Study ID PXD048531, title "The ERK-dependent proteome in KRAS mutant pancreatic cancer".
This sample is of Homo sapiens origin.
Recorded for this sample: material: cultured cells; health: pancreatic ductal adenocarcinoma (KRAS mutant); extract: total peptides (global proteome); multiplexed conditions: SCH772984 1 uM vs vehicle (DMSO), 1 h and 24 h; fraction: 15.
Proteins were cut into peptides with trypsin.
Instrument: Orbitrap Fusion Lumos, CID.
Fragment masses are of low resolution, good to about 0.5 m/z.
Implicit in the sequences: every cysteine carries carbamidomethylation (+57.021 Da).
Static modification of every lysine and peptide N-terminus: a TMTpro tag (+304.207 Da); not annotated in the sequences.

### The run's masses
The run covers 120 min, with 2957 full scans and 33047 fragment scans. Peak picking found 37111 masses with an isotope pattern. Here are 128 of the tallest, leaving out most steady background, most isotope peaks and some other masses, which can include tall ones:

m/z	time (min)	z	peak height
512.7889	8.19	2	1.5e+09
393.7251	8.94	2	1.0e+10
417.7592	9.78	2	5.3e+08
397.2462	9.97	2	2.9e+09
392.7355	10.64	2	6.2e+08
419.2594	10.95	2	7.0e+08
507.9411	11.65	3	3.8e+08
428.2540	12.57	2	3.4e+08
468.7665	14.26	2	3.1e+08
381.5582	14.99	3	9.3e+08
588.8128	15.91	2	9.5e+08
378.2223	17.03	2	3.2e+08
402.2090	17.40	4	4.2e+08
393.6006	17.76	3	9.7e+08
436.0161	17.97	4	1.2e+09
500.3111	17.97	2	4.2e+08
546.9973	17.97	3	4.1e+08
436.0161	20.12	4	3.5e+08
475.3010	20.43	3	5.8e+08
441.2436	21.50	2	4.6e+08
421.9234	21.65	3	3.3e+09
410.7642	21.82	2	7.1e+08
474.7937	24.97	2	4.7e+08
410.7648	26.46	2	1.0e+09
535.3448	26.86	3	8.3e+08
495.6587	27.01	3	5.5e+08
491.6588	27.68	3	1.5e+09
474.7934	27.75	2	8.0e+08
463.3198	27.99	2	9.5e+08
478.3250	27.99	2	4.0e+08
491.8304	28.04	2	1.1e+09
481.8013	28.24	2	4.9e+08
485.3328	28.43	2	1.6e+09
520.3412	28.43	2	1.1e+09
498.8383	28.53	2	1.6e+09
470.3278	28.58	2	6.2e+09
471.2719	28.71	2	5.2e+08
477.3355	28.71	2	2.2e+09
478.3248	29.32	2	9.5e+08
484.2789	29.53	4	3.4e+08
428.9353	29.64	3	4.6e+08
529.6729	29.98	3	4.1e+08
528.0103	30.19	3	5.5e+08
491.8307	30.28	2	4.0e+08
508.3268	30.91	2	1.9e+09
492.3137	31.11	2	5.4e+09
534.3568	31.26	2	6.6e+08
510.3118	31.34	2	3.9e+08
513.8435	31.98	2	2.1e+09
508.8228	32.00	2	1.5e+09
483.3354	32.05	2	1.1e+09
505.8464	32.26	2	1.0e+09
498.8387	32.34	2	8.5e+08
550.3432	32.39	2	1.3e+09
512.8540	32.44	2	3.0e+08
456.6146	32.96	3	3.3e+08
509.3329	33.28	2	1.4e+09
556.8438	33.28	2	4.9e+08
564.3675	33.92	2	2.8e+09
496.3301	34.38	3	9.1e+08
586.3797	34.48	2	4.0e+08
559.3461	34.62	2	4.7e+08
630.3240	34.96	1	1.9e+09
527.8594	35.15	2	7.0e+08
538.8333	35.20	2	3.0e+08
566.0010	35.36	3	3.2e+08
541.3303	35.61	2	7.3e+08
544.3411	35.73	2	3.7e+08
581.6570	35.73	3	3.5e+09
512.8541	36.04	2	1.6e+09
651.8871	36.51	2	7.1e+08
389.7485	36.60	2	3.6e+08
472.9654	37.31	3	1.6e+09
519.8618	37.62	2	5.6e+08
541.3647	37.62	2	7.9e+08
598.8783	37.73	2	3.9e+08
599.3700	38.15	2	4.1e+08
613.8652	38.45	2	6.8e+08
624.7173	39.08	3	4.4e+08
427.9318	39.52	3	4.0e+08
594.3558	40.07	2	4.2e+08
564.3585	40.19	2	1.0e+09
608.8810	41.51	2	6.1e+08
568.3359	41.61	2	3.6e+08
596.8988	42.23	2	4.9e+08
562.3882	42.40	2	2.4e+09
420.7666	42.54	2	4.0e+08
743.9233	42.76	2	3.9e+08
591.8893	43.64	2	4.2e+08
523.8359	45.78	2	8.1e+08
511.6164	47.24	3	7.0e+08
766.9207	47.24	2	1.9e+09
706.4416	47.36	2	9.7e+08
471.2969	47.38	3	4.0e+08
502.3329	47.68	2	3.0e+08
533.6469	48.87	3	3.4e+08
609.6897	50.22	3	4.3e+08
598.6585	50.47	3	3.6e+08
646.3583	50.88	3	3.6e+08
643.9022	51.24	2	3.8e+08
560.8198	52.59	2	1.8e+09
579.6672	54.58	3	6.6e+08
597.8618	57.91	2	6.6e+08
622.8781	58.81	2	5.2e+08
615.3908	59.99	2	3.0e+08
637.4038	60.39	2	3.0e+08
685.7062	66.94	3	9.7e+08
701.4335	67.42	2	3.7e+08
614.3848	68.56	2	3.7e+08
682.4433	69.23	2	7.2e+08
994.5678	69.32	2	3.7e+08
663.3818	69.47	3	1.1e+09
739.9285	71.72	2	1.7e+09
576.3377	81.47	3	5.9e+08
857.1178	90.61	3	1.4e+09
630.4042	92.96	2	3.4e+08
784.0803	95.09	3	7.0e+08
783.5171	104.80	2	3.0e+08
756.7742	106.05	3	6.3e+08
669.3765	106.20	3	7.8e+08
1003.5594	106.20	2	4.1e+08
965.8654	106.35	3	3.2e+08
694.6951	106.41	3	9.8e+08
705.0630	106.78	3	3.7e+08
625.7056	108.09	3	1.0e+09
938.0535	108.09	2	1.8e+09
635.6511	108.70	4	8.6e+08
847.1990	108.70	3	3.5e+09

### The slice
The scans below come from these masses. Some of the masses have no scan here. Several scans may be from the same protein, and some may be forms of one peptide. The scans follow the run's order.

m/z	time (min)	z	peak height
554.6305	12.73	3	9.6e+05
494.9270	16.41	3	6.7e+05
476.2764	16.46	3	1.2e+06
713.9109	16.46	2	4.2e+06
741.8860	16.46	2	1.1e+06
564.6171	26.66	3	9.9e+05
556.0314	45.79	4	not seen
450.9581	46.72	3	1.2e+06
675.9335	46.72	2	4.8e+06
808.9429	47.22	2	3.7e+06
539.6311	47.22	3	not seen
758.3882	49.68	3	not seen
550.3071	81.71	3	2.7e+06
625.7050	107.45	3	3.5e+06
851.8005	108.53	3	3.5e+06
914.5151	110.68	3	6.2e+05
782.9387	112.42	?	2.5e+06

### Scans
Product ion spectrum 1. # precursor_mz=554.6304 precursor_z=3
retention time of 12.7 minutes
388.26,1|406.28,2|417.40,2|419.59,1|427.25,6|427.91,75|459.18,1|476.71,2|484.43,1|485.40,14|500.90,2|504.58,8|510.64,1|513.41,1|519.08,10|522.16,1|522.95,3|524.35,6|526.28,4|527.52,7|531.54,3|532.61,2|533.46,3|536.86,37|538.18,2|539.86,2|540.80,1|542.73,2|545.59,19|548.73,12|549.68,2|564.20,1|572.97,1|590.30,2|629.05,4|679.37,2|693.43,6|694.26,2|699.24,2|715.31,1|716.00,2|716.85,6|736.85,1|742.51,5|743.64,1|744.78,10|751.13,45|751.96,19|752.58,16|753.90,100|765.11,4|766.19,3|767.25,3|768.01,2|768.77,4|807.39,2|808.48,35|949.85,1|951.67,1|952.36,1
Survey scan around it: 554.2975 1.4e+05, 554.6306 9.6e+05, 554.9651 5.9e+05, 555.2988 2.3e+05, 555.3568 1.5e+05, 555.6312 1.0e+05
Labelled peaks: none
Candidate: no reliable match

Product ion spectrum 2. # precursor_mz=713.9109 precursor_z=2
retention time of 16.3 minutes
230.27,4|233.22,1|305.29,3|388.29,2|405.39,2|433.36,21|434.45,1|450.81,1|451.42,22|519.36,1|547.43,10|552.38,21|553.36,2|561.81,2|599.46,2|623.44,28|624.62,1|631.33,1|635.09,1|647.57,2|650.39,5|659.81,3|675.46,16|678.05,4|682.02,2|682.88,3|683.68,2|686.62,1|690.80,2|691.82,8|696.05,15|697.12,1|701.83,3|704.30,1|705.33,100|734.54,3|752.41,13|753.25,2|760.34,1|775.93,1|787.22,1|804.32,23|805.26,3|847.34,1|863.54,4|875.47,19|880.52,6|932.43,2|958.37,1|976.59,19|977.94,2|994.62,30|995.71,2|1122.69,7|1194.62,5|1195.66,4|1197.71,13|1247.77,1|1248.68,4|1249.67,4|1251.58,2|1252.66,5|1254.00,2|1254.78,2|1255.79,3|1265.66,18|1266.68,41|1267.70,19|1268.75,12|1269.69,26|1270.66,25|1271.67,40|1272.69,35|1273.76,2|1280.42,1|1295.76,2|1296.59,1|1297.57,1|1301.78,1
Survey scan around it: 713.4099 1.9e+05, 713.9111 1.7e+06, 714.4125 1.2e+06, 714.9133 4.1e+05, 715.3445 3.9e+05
Labelled peaks: 451.42 is y1+, 552.38 is y2+, 623.44 is y3+, 752.41 is y4+, 880.52 is y5+, 994.62 is y6+, 433.36 is b1+, 547.43 is b2+, 675.46 is b3+, 804.32 is b4+, 875.47 is b5+, 976.59 is b6+, 734.54 is y4-H2O+, 863.54 is y5-NH3+, 405.39 is a1+, 705.33 is parent-H2O++, 434.45 is b1+ isotope, 553.36 is y2+ isotope, 624.62 is y3+ isotope, 753.25 is y4+ isotope, 805.26 is b4+ isotope, 995.71 is y6+ isotope
Candidate: QNQEATK
Certainty: high, 99%
Close rivals: none in contention

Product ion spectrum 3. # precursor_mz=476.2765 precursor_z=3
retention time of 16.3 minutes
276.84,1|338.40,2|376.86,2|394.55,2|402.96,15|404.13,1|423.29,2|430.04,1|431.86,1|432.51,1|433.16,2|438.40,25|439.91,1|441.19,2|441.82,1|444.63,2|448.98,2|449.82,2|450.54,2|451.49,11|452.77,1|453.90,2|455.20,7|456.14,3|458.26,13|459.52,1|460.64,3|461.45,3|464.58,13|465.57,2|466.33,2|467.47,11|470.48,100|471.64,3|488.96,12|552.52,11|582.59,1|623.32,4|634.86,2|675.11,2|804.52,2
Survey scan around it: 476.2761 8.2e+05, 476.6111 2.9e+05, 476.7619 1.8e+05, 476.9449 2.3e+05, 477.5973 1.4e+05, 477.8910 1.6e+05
The same neutral mass as scan 2, in a different charge state and at about the same time. Shared peaks include that scan's y1+, y2+ and y3+.
Labelled peaks: 451.49 is y1+, 552.52 is y2+, 623.32 is y3+, 376.86 is y4++, 402.96 is b4++, 438.40 is b5++, 488.96 is b6++ or y6-H2O++, 470.48 is parent-H2O+++
Candidate: QNQEATK
Certainty: high, 99%
Close rivals: none in contention

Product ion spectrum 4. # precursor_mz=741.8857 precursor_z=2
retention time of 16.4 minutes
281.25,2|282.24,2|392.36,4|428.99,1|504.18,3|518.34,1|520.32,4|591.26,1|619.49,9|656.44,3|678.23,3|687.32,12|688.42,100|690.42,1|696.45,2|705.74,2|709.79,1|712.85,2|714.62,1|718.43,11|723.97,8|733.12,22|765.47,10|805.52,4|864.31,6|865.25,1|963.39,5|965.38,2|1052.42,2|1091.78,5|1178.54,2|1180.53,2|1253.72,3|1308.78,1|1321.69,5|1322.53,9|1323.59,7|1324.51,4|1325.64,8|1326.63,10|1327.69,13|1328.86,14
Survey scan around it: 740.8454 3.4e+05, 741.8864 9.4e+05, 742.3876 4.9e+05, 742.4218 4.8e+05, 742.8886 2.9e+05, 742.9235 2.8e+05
Labelled peaks: 518.34 is y4+, 678.23 is y5+, 765.47 is y6+, 864.31 is y7+, 963.39 is y8+, 1091.78 is y9+, 392.36 is b1+, 520.32 is b2+, 619.49 is b3+, 718.43 is b4+, 805.52 is b5+, 965.38 is b6+, 1308.78 is b9+, 733.12 is parent-H2O++, 865.25 is y7+ isotope
Candidate: SQVVSCSQQR
Certainty: high, 99%
Close rivals: none in contention

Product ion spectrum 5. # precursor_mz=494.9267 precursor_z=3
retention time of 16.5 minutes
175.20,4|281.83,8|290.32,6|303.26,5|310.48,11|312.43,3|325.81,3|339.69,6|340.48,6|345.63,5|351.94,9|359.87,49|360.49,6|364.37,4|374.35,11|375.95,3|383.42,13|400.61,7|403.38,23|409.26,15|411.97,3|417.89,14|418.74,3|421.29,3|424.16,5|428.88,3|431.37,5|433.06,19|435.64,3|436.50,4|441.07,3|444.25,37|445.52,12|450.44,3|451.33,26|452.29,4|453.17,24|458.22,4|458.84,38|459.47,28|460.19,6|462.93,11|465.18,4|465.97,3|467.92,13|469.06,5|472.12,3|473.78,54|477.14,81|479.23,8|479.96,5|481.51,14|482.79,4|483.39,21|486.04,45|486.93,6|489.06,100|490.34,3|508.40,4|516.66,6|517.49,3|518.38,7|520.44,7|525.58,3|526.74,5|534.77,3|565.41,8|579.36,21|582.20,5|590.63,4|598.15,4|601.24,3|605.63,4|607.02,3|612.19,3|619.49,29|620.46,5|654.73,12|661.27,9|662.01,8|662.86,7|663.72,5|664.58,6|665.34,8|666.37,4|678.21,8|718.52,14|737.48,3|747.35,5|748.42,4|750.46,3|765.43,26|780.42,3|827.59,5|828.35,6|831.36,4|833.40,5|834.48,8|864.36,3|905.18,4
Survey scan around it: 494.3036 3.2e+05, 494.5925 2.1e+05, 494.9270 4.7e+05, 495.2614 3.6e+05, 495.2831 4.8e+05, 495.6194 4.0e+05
The same neutral mass as scan 4, in a different charge state and at about the same time. Recurring here: that scan's b2+, b3+, b4+, y4+ and y6+.
Labelled peaks: 175.20 is y1+, 303.26 is y2+, 431.37 is y3+, 518.38 is y4+, 765.43 is y6+, 383.42 is y6++, 433.06 is y7++, 520.44 is b2+, 619.49 is b3+, 310.48 is b3++, 718.52 is b4+, 359.87 is b4++, 403.38 is b5++, 483.39 is b6++, 654.73 is b9++, 374.35 is y6-H2O++, 364.37 is a1+, 489.06 is parent-H2O+++, 620.46 is b3+ isotope
Candidate: SQVVSCSQQR
Certainty: high, 99%
Close rivals: none in contention

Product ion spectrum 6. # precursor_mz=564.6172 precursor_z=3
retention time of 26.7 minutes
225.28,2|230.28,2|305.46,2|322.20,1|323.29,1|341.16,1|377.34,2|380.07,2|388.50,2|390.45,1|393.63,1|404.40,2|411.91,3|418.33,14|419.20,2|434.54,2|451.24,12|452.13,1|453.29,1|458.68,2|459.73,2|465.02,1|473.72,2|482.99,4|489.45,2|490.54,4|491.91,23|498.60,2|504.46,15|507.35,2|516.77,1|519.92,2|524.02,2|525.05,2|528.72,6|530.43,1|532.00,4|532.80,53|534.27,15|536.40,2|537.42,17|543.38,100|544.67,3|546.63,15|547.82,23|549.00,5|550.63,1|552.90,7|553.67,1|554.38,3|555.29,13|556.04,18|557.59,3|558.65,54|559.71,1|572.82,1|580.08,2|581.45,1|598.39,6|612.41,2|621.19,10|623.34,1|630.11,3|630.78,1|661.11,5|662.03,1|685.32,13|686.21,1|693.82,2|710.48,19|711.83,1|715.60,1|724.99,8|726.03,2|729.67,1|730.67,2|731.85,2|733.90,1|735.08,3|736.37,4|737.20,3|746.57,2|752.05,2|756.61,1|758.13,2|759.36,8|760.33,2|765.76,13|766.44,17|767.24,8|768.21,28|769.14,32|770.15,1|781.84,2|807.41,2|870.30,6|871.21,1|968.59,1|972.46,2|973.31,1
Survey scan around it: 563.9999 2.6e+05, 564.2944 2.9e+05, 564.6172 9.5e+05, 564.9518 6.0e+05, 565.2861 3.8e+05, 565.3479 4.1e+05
Labelled peaks: 451.24 is y1+, 598.39 is y2+, 685.32 is y3+, 411.91 is y4++, 491.91 is y5++, 556.04 is y6++, 710.48 is b3+, 870.30 is b4+, 504.46 is b5++, 547.82 is b6++, 558.65 is parent-H2O+++, 452.13 is y1+ isotope, 686.21 is y3+ isotope, 871.21 is b4+ isotope
Candidate: EFECHSM[Oxidation]K
Certainty: high, 99%
Close rivals: none in contention

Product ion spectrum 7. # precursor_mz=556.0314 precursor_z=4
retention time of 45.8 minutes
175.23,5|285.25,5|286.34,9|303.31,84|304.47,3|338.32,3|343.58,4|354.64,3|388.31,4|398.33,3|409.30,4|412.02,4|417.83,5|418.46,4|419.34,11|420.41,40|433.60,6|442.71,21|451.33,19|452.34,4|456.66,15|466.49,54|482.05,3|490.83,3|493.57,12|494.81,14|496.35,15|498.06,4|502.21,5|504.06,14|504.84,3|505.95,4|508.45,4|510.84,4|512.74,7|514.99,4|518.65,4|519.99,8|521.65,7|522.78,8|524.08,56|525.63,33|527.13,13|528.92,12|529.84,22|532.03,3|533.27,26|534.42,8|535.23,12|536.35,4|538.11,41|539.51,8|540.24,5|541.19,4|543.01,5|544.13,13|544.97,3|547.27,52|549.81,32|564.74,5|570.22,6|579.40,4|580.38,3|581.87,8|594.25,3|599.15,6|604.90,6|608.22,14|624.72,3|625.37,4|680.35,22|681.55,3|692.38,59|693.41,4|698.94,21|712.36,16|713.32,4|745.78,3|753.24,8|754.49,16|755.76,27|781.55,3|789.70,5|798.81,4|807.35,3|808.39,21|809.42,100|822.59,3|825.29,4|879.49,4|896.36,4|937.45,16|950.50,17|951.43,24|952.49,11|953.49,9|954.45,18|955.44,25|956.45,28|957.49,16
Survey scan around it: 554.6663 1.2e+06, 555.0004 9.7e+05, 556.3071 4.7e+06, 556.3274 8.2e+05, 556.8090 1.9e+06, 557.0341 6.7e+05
Labelled peaks: 175.23 is y1+, 338.32 is y2+, 409.30 is y3+, 496.35 is y4+, 625.37 is y5+, 712.36 is y6+, 896.36 is y8+, 286.34 is b2++, 456.66 is b5++, 525.63 is b6++, 698.94 is b9++, 466.49 is b9+++, 755.76 is b10++, 504.06 is b10+++, 533.27 is b11+++, 608.22 is y5-NH3+, 808.39 is y7-NH3+, 713.32 is y6+ isotope
Candidate: HEM[Oxidation]PPHIYAISESAYR
Certainty: high, 99%
Close rivals: none in contention

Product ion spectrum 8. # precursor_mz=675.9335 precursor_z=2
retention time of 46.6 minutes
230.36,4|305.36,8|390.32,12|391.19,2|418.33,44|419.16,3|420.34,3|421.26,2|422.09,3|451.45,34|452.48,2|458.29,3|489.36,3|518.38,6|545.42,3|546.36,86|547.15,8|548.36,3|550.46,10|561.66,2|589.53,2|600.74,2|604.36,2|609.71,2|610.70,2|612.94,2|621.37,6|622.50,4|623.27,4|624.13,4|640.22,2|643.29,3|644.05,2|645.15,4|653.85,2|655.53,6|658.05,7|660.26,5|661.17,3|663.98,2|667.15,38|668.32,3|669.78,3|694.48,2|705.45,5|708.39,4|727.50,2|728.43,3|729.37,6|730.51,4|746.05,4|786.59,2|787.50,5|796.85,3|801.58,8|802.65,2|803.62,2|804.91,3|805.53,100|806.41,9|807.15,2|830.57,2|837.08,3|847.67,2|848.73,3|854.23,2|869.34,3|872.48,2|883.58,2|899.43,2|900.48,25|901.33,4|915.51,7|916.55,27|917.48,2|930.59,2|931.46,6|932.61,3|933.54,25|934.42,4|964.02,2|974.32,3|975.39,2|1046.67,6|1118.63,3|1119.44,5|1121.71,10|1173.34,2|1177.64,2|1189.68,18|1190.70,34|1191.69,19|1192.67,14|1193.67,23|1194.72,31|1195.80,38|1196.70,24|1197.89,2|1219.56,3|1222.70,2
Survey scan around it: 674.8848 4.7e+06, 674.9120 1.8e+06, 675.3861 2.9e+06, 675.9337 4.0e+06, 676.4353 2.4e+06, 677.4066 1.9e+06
Labelled peaks: 451.45 is y1+, 550.46 is y2+, 621.37 is y3+, 708.39 is y4+, 805.53 is y5+, 933.54 is y6+, 418.33 is b1+, 546.36 is b2+, 643.29 is b3+, 801.58 is b5+, 900.48 is b6+, 604.36 is y3-NH3+, 787.50 is y5-H2O+, 915.51 is y6-H2O+, 916.55 is y6-NH3+, 883.58 is b6-NH3+, 390.32 is a1+, 518.38 is a2+, 667.15 is parent-H2O++, 419.16 is b1+ isotope, 452.48 is y1+ isotope, 802.65 is b5+ isotope, 806.41 is y5+ isotope, 901.33 is b6+ isotope, 917.48 is y6-NH3+ isotope, 934.42 is y6+ isotope
Candidate: LQPSAVK
Certainty: high, 98%
Close rivals: none in contention

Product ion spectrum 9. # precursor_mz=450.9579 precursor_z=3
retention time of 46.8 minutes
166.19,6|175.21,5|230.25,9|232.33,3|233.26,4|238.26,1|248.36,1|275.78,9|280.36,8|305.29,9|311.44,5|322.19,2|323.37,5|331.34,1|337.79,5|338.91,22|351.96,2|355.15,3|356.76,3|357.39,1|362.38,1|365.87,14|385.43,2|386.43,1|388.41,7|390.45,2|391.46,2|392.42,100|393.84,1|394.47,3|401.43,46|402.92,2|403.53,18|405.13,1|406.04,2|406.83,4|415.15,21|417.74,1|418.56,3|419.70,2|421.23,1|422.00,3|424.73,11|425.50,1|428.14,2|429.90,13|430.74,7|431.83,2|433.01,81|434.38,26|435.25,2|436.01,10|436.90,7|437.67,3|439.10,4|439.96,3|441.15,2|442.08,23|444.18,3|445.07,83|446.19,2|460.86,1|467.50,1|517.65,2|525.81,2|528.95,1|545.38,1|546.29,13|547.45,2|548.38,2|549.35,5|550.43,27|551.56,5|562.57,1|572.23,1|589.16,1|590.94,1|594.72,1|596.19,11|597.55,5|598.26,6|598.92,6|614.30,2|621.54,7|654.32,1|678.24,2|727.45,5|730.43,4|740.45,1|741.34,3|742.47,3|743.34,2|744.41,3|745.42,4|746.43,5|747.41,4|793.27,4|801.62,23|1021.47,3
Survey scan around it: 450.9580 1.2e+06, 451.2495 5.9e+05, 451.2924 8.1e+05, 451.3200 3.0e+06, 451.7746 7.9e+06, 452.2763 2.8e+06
Same neutral mass as scan 8, in a different charge state and at about the same time. Recurring here: that scan's b1+, b2+, b5+, y2+ and y3+.
Labelled peaks: 550.43 is y2+, 275.78 is y2++, 621.54 is y3+, 403.53 is y5++, 418.56 is b1+, 546.29 is b2+, 730.43 is b4+, 365.87 is b4++, 801.62 is b5+, 401.43 is b5++, 434.38 is y1-NH3+, 392.42 is b5-H2O++, 442.08 is b6-H2O++, 445.07 is parent-H2O+++, 435.25 is y1-NH3+ isotope, 547.45 is b2+ isotope, 551.56 is y2+ isotope
Candidate: LQPSAVK
Certainty: fairly high, 90%
Close rivals: none in contention

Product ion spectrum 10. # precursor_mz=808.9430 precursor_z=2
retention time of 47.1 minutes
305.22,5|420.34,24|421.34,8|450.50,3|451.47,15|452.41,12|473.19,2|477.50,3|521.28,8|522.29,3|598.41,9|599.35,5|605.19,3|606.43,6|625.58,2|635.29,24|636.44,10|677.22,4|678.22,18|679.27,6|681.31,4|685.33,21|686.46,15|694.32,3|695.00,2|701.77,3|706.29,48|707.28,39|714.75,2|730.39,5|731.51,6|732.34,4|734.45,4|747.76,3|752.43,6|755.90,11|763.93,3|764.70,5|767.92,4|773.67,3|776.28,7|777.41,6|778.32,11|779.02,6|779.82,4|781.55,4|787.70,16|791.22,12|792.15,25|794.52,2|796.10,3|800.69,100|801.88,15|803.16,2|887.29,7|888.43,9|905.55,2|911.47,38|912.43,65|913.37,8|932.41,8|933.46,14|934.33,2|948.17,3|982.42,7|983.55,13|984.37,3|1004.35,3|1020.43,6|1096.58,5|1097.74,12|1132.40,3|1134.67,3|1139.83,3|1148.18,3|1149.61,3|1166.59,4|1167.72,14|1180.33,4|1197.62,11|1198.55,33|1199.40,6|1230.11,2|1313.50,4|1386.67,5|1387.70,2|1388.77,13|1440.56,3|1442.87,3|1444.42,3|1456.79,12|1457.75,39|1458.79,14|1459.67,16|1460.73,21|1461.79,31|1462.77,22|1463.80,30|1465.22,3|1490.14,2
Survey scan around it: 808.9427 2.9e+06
Labelled peaks: 451.47 is y1+, 598.41 is y2+, 685.33 is y3+, 911.47 is y5+, 982.42 is y6+, 1096.58 is y7+, 1197.62 is y8+, 420.34 is b1+, 521.28 is b2+, 635.29 is b3+, 706.29 is b4+, 932.41 is b6+, 1166.59 is b8+, 421.34 is b1+ isotope, 522.29 is b2+ isotope, 636.44 is b3+ isotope
Candidate: DTNAPESFK
Certainty: high, 99%
Close rivals: none in contention

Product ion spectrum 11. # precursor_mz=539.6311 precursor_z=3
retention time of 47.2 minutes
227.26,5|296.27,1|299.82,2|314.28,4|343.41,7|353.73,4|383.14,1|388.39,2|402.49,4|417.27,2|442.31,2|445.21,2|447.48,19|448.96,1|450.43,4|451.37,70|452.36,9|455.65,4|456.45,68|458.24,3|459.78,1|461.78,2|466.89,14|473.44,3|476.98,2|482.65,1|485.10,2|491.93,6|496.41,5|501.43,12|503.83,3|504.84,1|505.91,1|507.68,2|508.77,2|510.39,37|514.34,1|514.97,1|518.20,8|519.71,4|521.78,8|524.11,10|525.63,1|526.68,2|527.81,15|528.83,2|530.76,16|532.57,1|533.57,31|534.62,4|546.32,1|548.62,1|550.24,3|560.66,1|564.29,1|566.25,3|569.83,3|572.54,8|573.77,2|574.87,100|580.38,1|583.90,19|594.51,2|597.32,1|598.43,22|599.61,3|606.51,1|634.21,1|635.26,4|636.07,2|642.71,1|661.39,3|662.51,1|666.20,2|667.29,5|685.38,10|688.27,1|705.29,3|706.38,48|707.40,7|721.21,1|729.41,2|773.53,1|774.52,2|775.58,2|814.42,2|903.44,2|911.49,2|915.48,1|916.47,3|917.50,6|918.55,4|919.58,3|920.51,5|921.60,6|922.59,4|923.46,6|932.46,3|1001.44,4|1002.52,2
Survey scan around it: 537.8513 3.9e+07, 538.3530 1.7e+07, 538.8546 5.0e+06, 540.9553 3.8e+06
Same neutral mass as scan 10, in a different charge state and at about the same time. Shared peaks include scan 10's b4+, b6+, y1+, y2+ and y3+.
Labelled peaks: 451.37 is y1+, 598.43 is y2+, 685.38 is y3+, 456.45 is y5++, 491.93 is y6++, 706.38 is b4+, 353.73 is b4++, 932.46 is b6+, 466.89 is b6++, 510.39 is b7++, 583.90 is b8++, 447.48 is y5-H2O++, 501.43 is b7-H2O++, 574.87 is b8-H2O++, 533.57 is parent-H2O+++, 452.36 is y1+ isotope, 707.40 is b4+ isotope
Candidate: DTNAPESFK
Certainty: high, 99%
Close rivals: none in contention

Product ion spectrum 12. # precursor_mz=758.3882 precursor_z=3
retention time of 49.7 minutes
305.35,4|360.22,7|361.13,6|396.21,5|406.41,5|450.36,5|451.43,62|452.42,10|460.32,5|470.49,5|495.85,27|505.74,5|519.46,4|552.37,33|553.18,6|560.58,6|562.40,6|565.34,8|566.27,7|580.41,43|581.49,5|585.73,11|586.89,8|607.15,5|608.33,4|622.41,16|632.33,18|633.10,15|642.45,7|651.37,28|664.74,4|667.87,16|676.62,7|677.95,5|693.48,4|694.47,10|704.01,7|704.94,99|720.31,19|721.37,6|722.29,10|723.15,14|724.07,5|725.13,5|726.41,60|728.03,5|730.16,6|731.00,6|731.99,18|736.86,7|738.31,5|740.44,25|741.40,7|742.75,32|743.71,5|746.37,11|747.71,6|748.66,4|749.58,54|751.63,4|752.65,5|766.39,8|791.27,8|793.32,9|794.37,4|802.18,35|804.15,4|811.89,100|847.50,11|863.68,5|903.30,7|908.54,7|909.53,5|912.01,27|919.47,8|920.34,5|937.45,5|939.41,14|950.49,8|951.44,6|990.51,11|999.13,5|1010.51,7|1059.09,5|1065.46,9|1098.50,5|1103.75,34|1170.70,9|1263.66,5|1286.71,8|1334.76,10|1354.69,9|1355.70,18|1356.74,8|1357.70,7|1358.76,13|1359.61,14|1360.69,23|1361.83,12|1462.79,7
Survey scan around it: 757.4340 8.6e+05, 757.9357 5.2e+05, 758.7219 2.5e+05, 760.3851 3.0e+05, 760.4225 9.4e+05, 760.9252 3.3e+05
Labelled peaks: 451.43 is y1+, 580.41 is y2+, 651.37 is y3+, 939.41 is y5+, 1010.51 is y6+, 1170.70 is y7+, 585.73 is y7++, 642.45 is y8++, 1354.69 is y9+, 677.95 is y9++, 720.31 is b4+, 791.27 is b5+, 919.47 is b6+, 990.51 is b7+, 495.85 is b7++, 1103.75 is b8+, 552.37 is b8++, 1263.66 is b9+, 632.33 is b9++, 1334.76 is b10+, 667.87 is b10++, 1462.79 is b11+, 731.99 is b11++, 811.89 is b12++, 847.50 is b13++, 912.01 is b14++, 562.40 is y2-H2O+, 793.32 is y4-H2O+, 723.15 is b11-H2O++, 452.42 is y1+ isotope, 581.49 is y2+ isotope, 721.37 is b4+ isotope, 794.37 is y4-H2O+ isotope, 920.34 is b6+ isotope
Candidate: ADTQAQALCAQCAEK
Certainty: high, 99%
Close rivals: none in contention

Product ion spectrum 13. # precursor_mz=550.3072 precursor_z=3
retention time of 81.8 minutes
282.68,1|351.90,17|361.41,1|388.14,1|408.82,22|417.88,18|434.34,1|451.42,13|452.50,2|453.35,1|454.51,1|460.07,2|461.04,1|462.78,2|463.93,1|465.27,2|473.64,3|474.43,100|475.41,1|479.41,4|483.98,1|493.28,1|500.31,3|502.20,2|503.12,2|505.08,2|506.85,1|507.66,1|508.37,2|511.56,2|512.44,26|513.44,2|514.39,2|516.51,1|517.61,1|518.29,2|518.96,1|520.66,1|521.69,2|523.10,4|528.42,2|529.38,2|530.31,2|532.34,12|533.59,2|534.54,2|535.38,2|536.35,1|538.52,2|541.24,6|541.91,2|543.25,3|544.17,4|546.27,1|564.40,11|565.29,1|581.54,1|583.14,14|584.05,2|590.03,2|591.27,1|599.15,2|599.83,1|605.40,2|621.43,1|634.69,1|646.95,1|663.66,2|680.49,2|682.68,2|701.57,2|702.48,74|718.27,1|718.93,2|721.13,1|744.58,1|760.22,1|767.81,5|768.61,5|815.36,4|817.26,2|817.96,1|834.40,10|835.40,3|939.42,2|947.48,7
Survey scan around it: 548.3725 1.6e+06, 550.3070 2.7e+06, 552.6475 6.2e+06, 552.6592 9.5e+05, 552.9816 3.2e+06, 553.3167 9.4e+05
Labelled peaks: 518.29 is y4+, 702.48 is y6+, 351.90 is y6++, 815.36 is y7+, 834.40 is b5+, 417.88 is b5++, 947.48 is b6+, 474.43 is b6++, 835.40 is b5+ isotope
Candidate: SEISLLPSDIDR
Certainty: high, 99%
Close rivals: none in contention

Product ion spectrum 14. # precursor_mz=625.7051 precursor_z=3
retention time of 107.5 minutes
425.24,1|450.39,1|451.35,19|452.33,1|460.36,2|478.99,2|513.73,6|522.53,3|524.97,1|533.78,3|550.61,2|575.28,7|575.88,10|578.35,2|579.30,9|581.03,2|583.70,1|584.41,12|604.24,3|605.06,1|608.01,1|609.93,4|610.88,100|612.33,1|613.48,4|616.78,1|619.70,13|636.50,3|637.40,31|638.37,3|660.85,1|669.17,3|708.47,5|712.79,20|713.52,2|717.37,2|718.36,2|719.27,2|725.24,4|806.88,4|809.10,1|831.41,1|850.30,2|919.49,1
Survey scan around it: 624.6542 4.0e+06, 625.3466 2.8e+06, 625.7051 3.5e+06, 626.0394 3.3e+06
Labelled peaks: 451.35 is y1+, 637.40 is y2+, 708.47 is y3+, 584.41 is b8++, 578.35 is b3-H2O+, 579.30 is b3-NH3+, 610.88 is b9-H2O++, 712.79 is b10++ or y9-H2O++, 452.33 is y1+ isotope, 638.37 is y2+ isotope
Candidate: GAYPIIFTAWK
Certainty: high, 99%
Close rivals: none in contention

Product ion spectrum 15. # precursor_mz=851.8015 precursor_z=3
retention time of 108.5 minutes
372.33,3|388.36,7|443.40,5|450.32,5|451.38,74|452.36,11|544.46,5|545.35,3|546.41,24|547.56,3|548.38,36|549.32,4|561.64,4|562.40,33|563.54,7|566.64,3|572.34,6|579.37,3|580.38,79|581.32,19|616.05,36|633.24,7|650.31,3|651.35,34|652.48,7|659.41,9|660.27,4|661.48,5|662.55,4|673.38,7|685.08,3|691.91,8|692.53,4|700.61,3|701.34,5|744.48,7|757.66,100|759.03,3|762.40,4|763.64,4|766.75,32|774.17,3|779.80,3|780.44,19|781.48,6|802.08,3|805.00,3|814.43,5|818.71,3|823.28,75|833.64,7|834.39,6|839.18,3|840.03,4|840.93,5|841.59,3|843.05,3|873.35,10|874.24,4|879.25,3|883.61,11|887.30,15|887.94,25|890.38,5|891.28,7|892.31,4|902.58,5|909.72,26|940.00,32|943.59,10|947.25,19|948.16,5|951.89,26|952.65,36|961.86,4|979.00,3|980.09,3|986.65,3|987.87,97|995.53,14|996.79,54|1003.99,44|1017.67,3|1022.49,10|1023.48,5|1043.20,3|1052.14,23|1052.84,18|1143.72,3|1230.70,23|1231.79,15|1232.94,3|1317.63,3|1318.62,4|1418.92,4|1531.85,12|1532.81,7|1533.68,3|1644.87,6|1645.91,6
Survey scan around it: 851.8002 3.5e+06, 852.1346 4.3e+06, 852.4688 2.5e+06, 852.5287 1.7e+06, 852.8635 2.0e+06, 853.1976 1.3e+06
Labelled peaks: 451.38 is y1+, 580.38 is y2+, 651.35 is y3+, 780.44 is y4+, 1022.49 is y6+, 947.25 is y14++, 546.41 is b2+, 902.58 is b5+, 1017.67 is b6+, 1230.70 is b8+, 616.05 is b8++, 1317.63 is b9+, 659.41 is b9++, 1418.92 is b10+, 1531.85 is b11+, 766.75 is b11++, 1644.87 is b12+, 823.28 is b12++, 887.94 is b13++, 951.89 is b14++, 987.87 is b15++, 1052.14 is b16++, 562.40 is y2-H2O+, 995.53 is y15-H2O++, 757.66 is b11-H2O++, 452.36 is y1+ isotope, 547.56 is b2+ isotope, 563.54 is y2-H2O+ isotope, 581.32 is y2+ isotope, 652.48 is y3+ isotope, 781.48 is y4+ isotope, 1023.48 is y6+ isotope, 1231.79 is b8+ isotope, 1532.81 is b11+ isotope, 1645.91 is b12+ isotope
Candidate: LQNELDNVSTLLEEAEK
Certainty: high, 99%
Close rivals: none in contention

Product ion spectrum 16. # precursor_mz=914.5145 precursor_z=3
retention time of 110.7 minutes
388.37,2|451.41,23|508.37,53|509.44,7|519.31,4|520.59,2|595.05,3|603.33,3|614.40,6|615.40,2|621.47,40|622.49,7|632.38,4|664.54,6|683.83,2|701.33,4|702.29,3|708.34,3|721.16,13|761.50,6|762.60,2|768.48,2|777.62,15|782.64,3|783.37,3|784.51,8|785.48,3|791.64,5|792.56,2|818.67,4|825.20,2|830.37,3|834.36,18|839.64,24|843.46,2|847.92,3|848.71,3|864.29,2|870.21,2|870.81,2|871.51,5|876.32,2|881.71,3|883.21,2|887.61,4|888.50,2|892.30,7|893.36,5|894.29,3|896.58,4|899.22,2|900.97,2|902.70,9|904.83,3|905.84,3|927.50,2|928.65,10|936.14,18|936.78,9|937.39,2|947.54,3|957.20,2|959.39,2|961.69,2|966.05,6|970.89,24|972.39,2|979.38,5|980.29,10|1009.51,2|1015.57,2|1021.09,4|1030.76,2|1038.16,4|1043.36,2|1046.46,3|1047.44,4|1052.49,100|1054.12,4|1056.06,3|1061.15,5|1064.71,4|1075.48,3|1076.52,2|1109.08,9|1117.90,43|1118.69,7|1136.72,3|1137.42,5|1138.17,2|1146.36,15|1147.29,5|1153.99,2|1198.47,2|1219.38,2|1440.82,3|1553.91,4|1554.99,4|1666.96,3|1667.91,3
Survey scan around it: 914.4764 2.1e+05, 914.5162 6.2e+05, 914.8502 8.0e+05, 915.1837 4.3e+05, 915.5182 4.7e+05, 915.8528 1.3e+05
Labelled peaks: 451.41 is y1+, 508.37 is y2+, 621.47 is y3+, 784.51 is y4+, 871.51 is y5+, 928.65 is y6+, 519.31 is b2+, 632.38 is b3+, 761.50 is b4+, 818.67 is b5+, 664.54 is b10++, 1440.82 is b11+, 721.16 is b11++, 1553.91 is b12+, 777.62 is b12++, 1666.96 is b13+, 834.36 is b13++, 936.14 is b15++, 1061.15 is b17++, 1117.90 is b18++, 1146.36 is b19++, 970.89 is b16-H2O++, 1052.49 is b17-H2O++, 887.61 is a6+, 1109.08 is b18-H2O++ or b18-NH3++, 509.44 is y2+ isotope, 622.49 is y3+ isotope, 762.60 is b4+ isotope, 785.48 is y4+ isotope, 1554.99 is b12+ isotope, 1667.91 is b13+ isotope
Candidate: TLLEGPDPAELLLM[Oxidation]GSYLGK
Certainty: high, 99%
Close rivals: none in contention

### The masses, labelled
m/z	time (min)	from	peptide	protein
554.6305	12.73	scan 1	unassigned	-
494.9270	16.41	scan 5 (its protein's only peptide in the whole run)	SQVVSCSQQR	ZNF239 (rests on one peptide)
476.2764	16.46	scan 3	QNQEATK	TRIP11
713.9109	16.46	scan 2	QNQEATK	TRIP11
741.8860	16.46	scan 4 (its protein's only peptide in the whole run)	SQVVSCSQQR	ZNF239 (rests on one peptide)
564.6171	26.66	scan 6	EFECHSM[Oxidation]K	TRIP11
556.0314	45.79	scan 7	HEM[Oxidation]PPHIYAISESAYR	MYH10
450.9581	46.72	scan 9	LQPSAVK	TRIP11
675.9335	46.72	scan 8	LQPSAVK	TRIP11
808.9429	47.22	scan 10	DTNAPESFK	TRIP11
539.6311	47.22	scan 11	DTNAPESFK	TRIP11
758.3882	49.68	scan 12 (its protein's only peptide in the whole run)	ADTQAQALCAQCAEK	RIN3 (rests on one peptide)
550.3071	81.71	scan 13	SEISLLPSDIDR	GPD2
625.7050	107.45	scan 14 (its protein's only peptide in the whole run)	GAYPIIFTAWK	ARMC6 (rests on one peptide)
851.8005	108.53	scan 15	LQNELDNVSTLLEEAEK	MYH10
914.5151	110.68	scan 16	TLLEGPDPAELLLM[Oxidation]GSYLGK	POM121 (or a close relative)
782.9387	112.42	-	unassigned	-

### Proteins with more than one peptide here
- Scans 2, 3, 6, 8, 9, 10 and 11: 4 peptides of Thyroid receptor-interacting protein 11 (TRIP11, Q15643). These scans cover residues 360-366, 503-509, 1497-1504 and 1898-1906 of its 1979 residues.
- Scans 7 and 15: 2 peptides of Myosin-10 (MYH10, P35580). These scans cover residues 148-163 and 1285-1301 of its 1976 residues.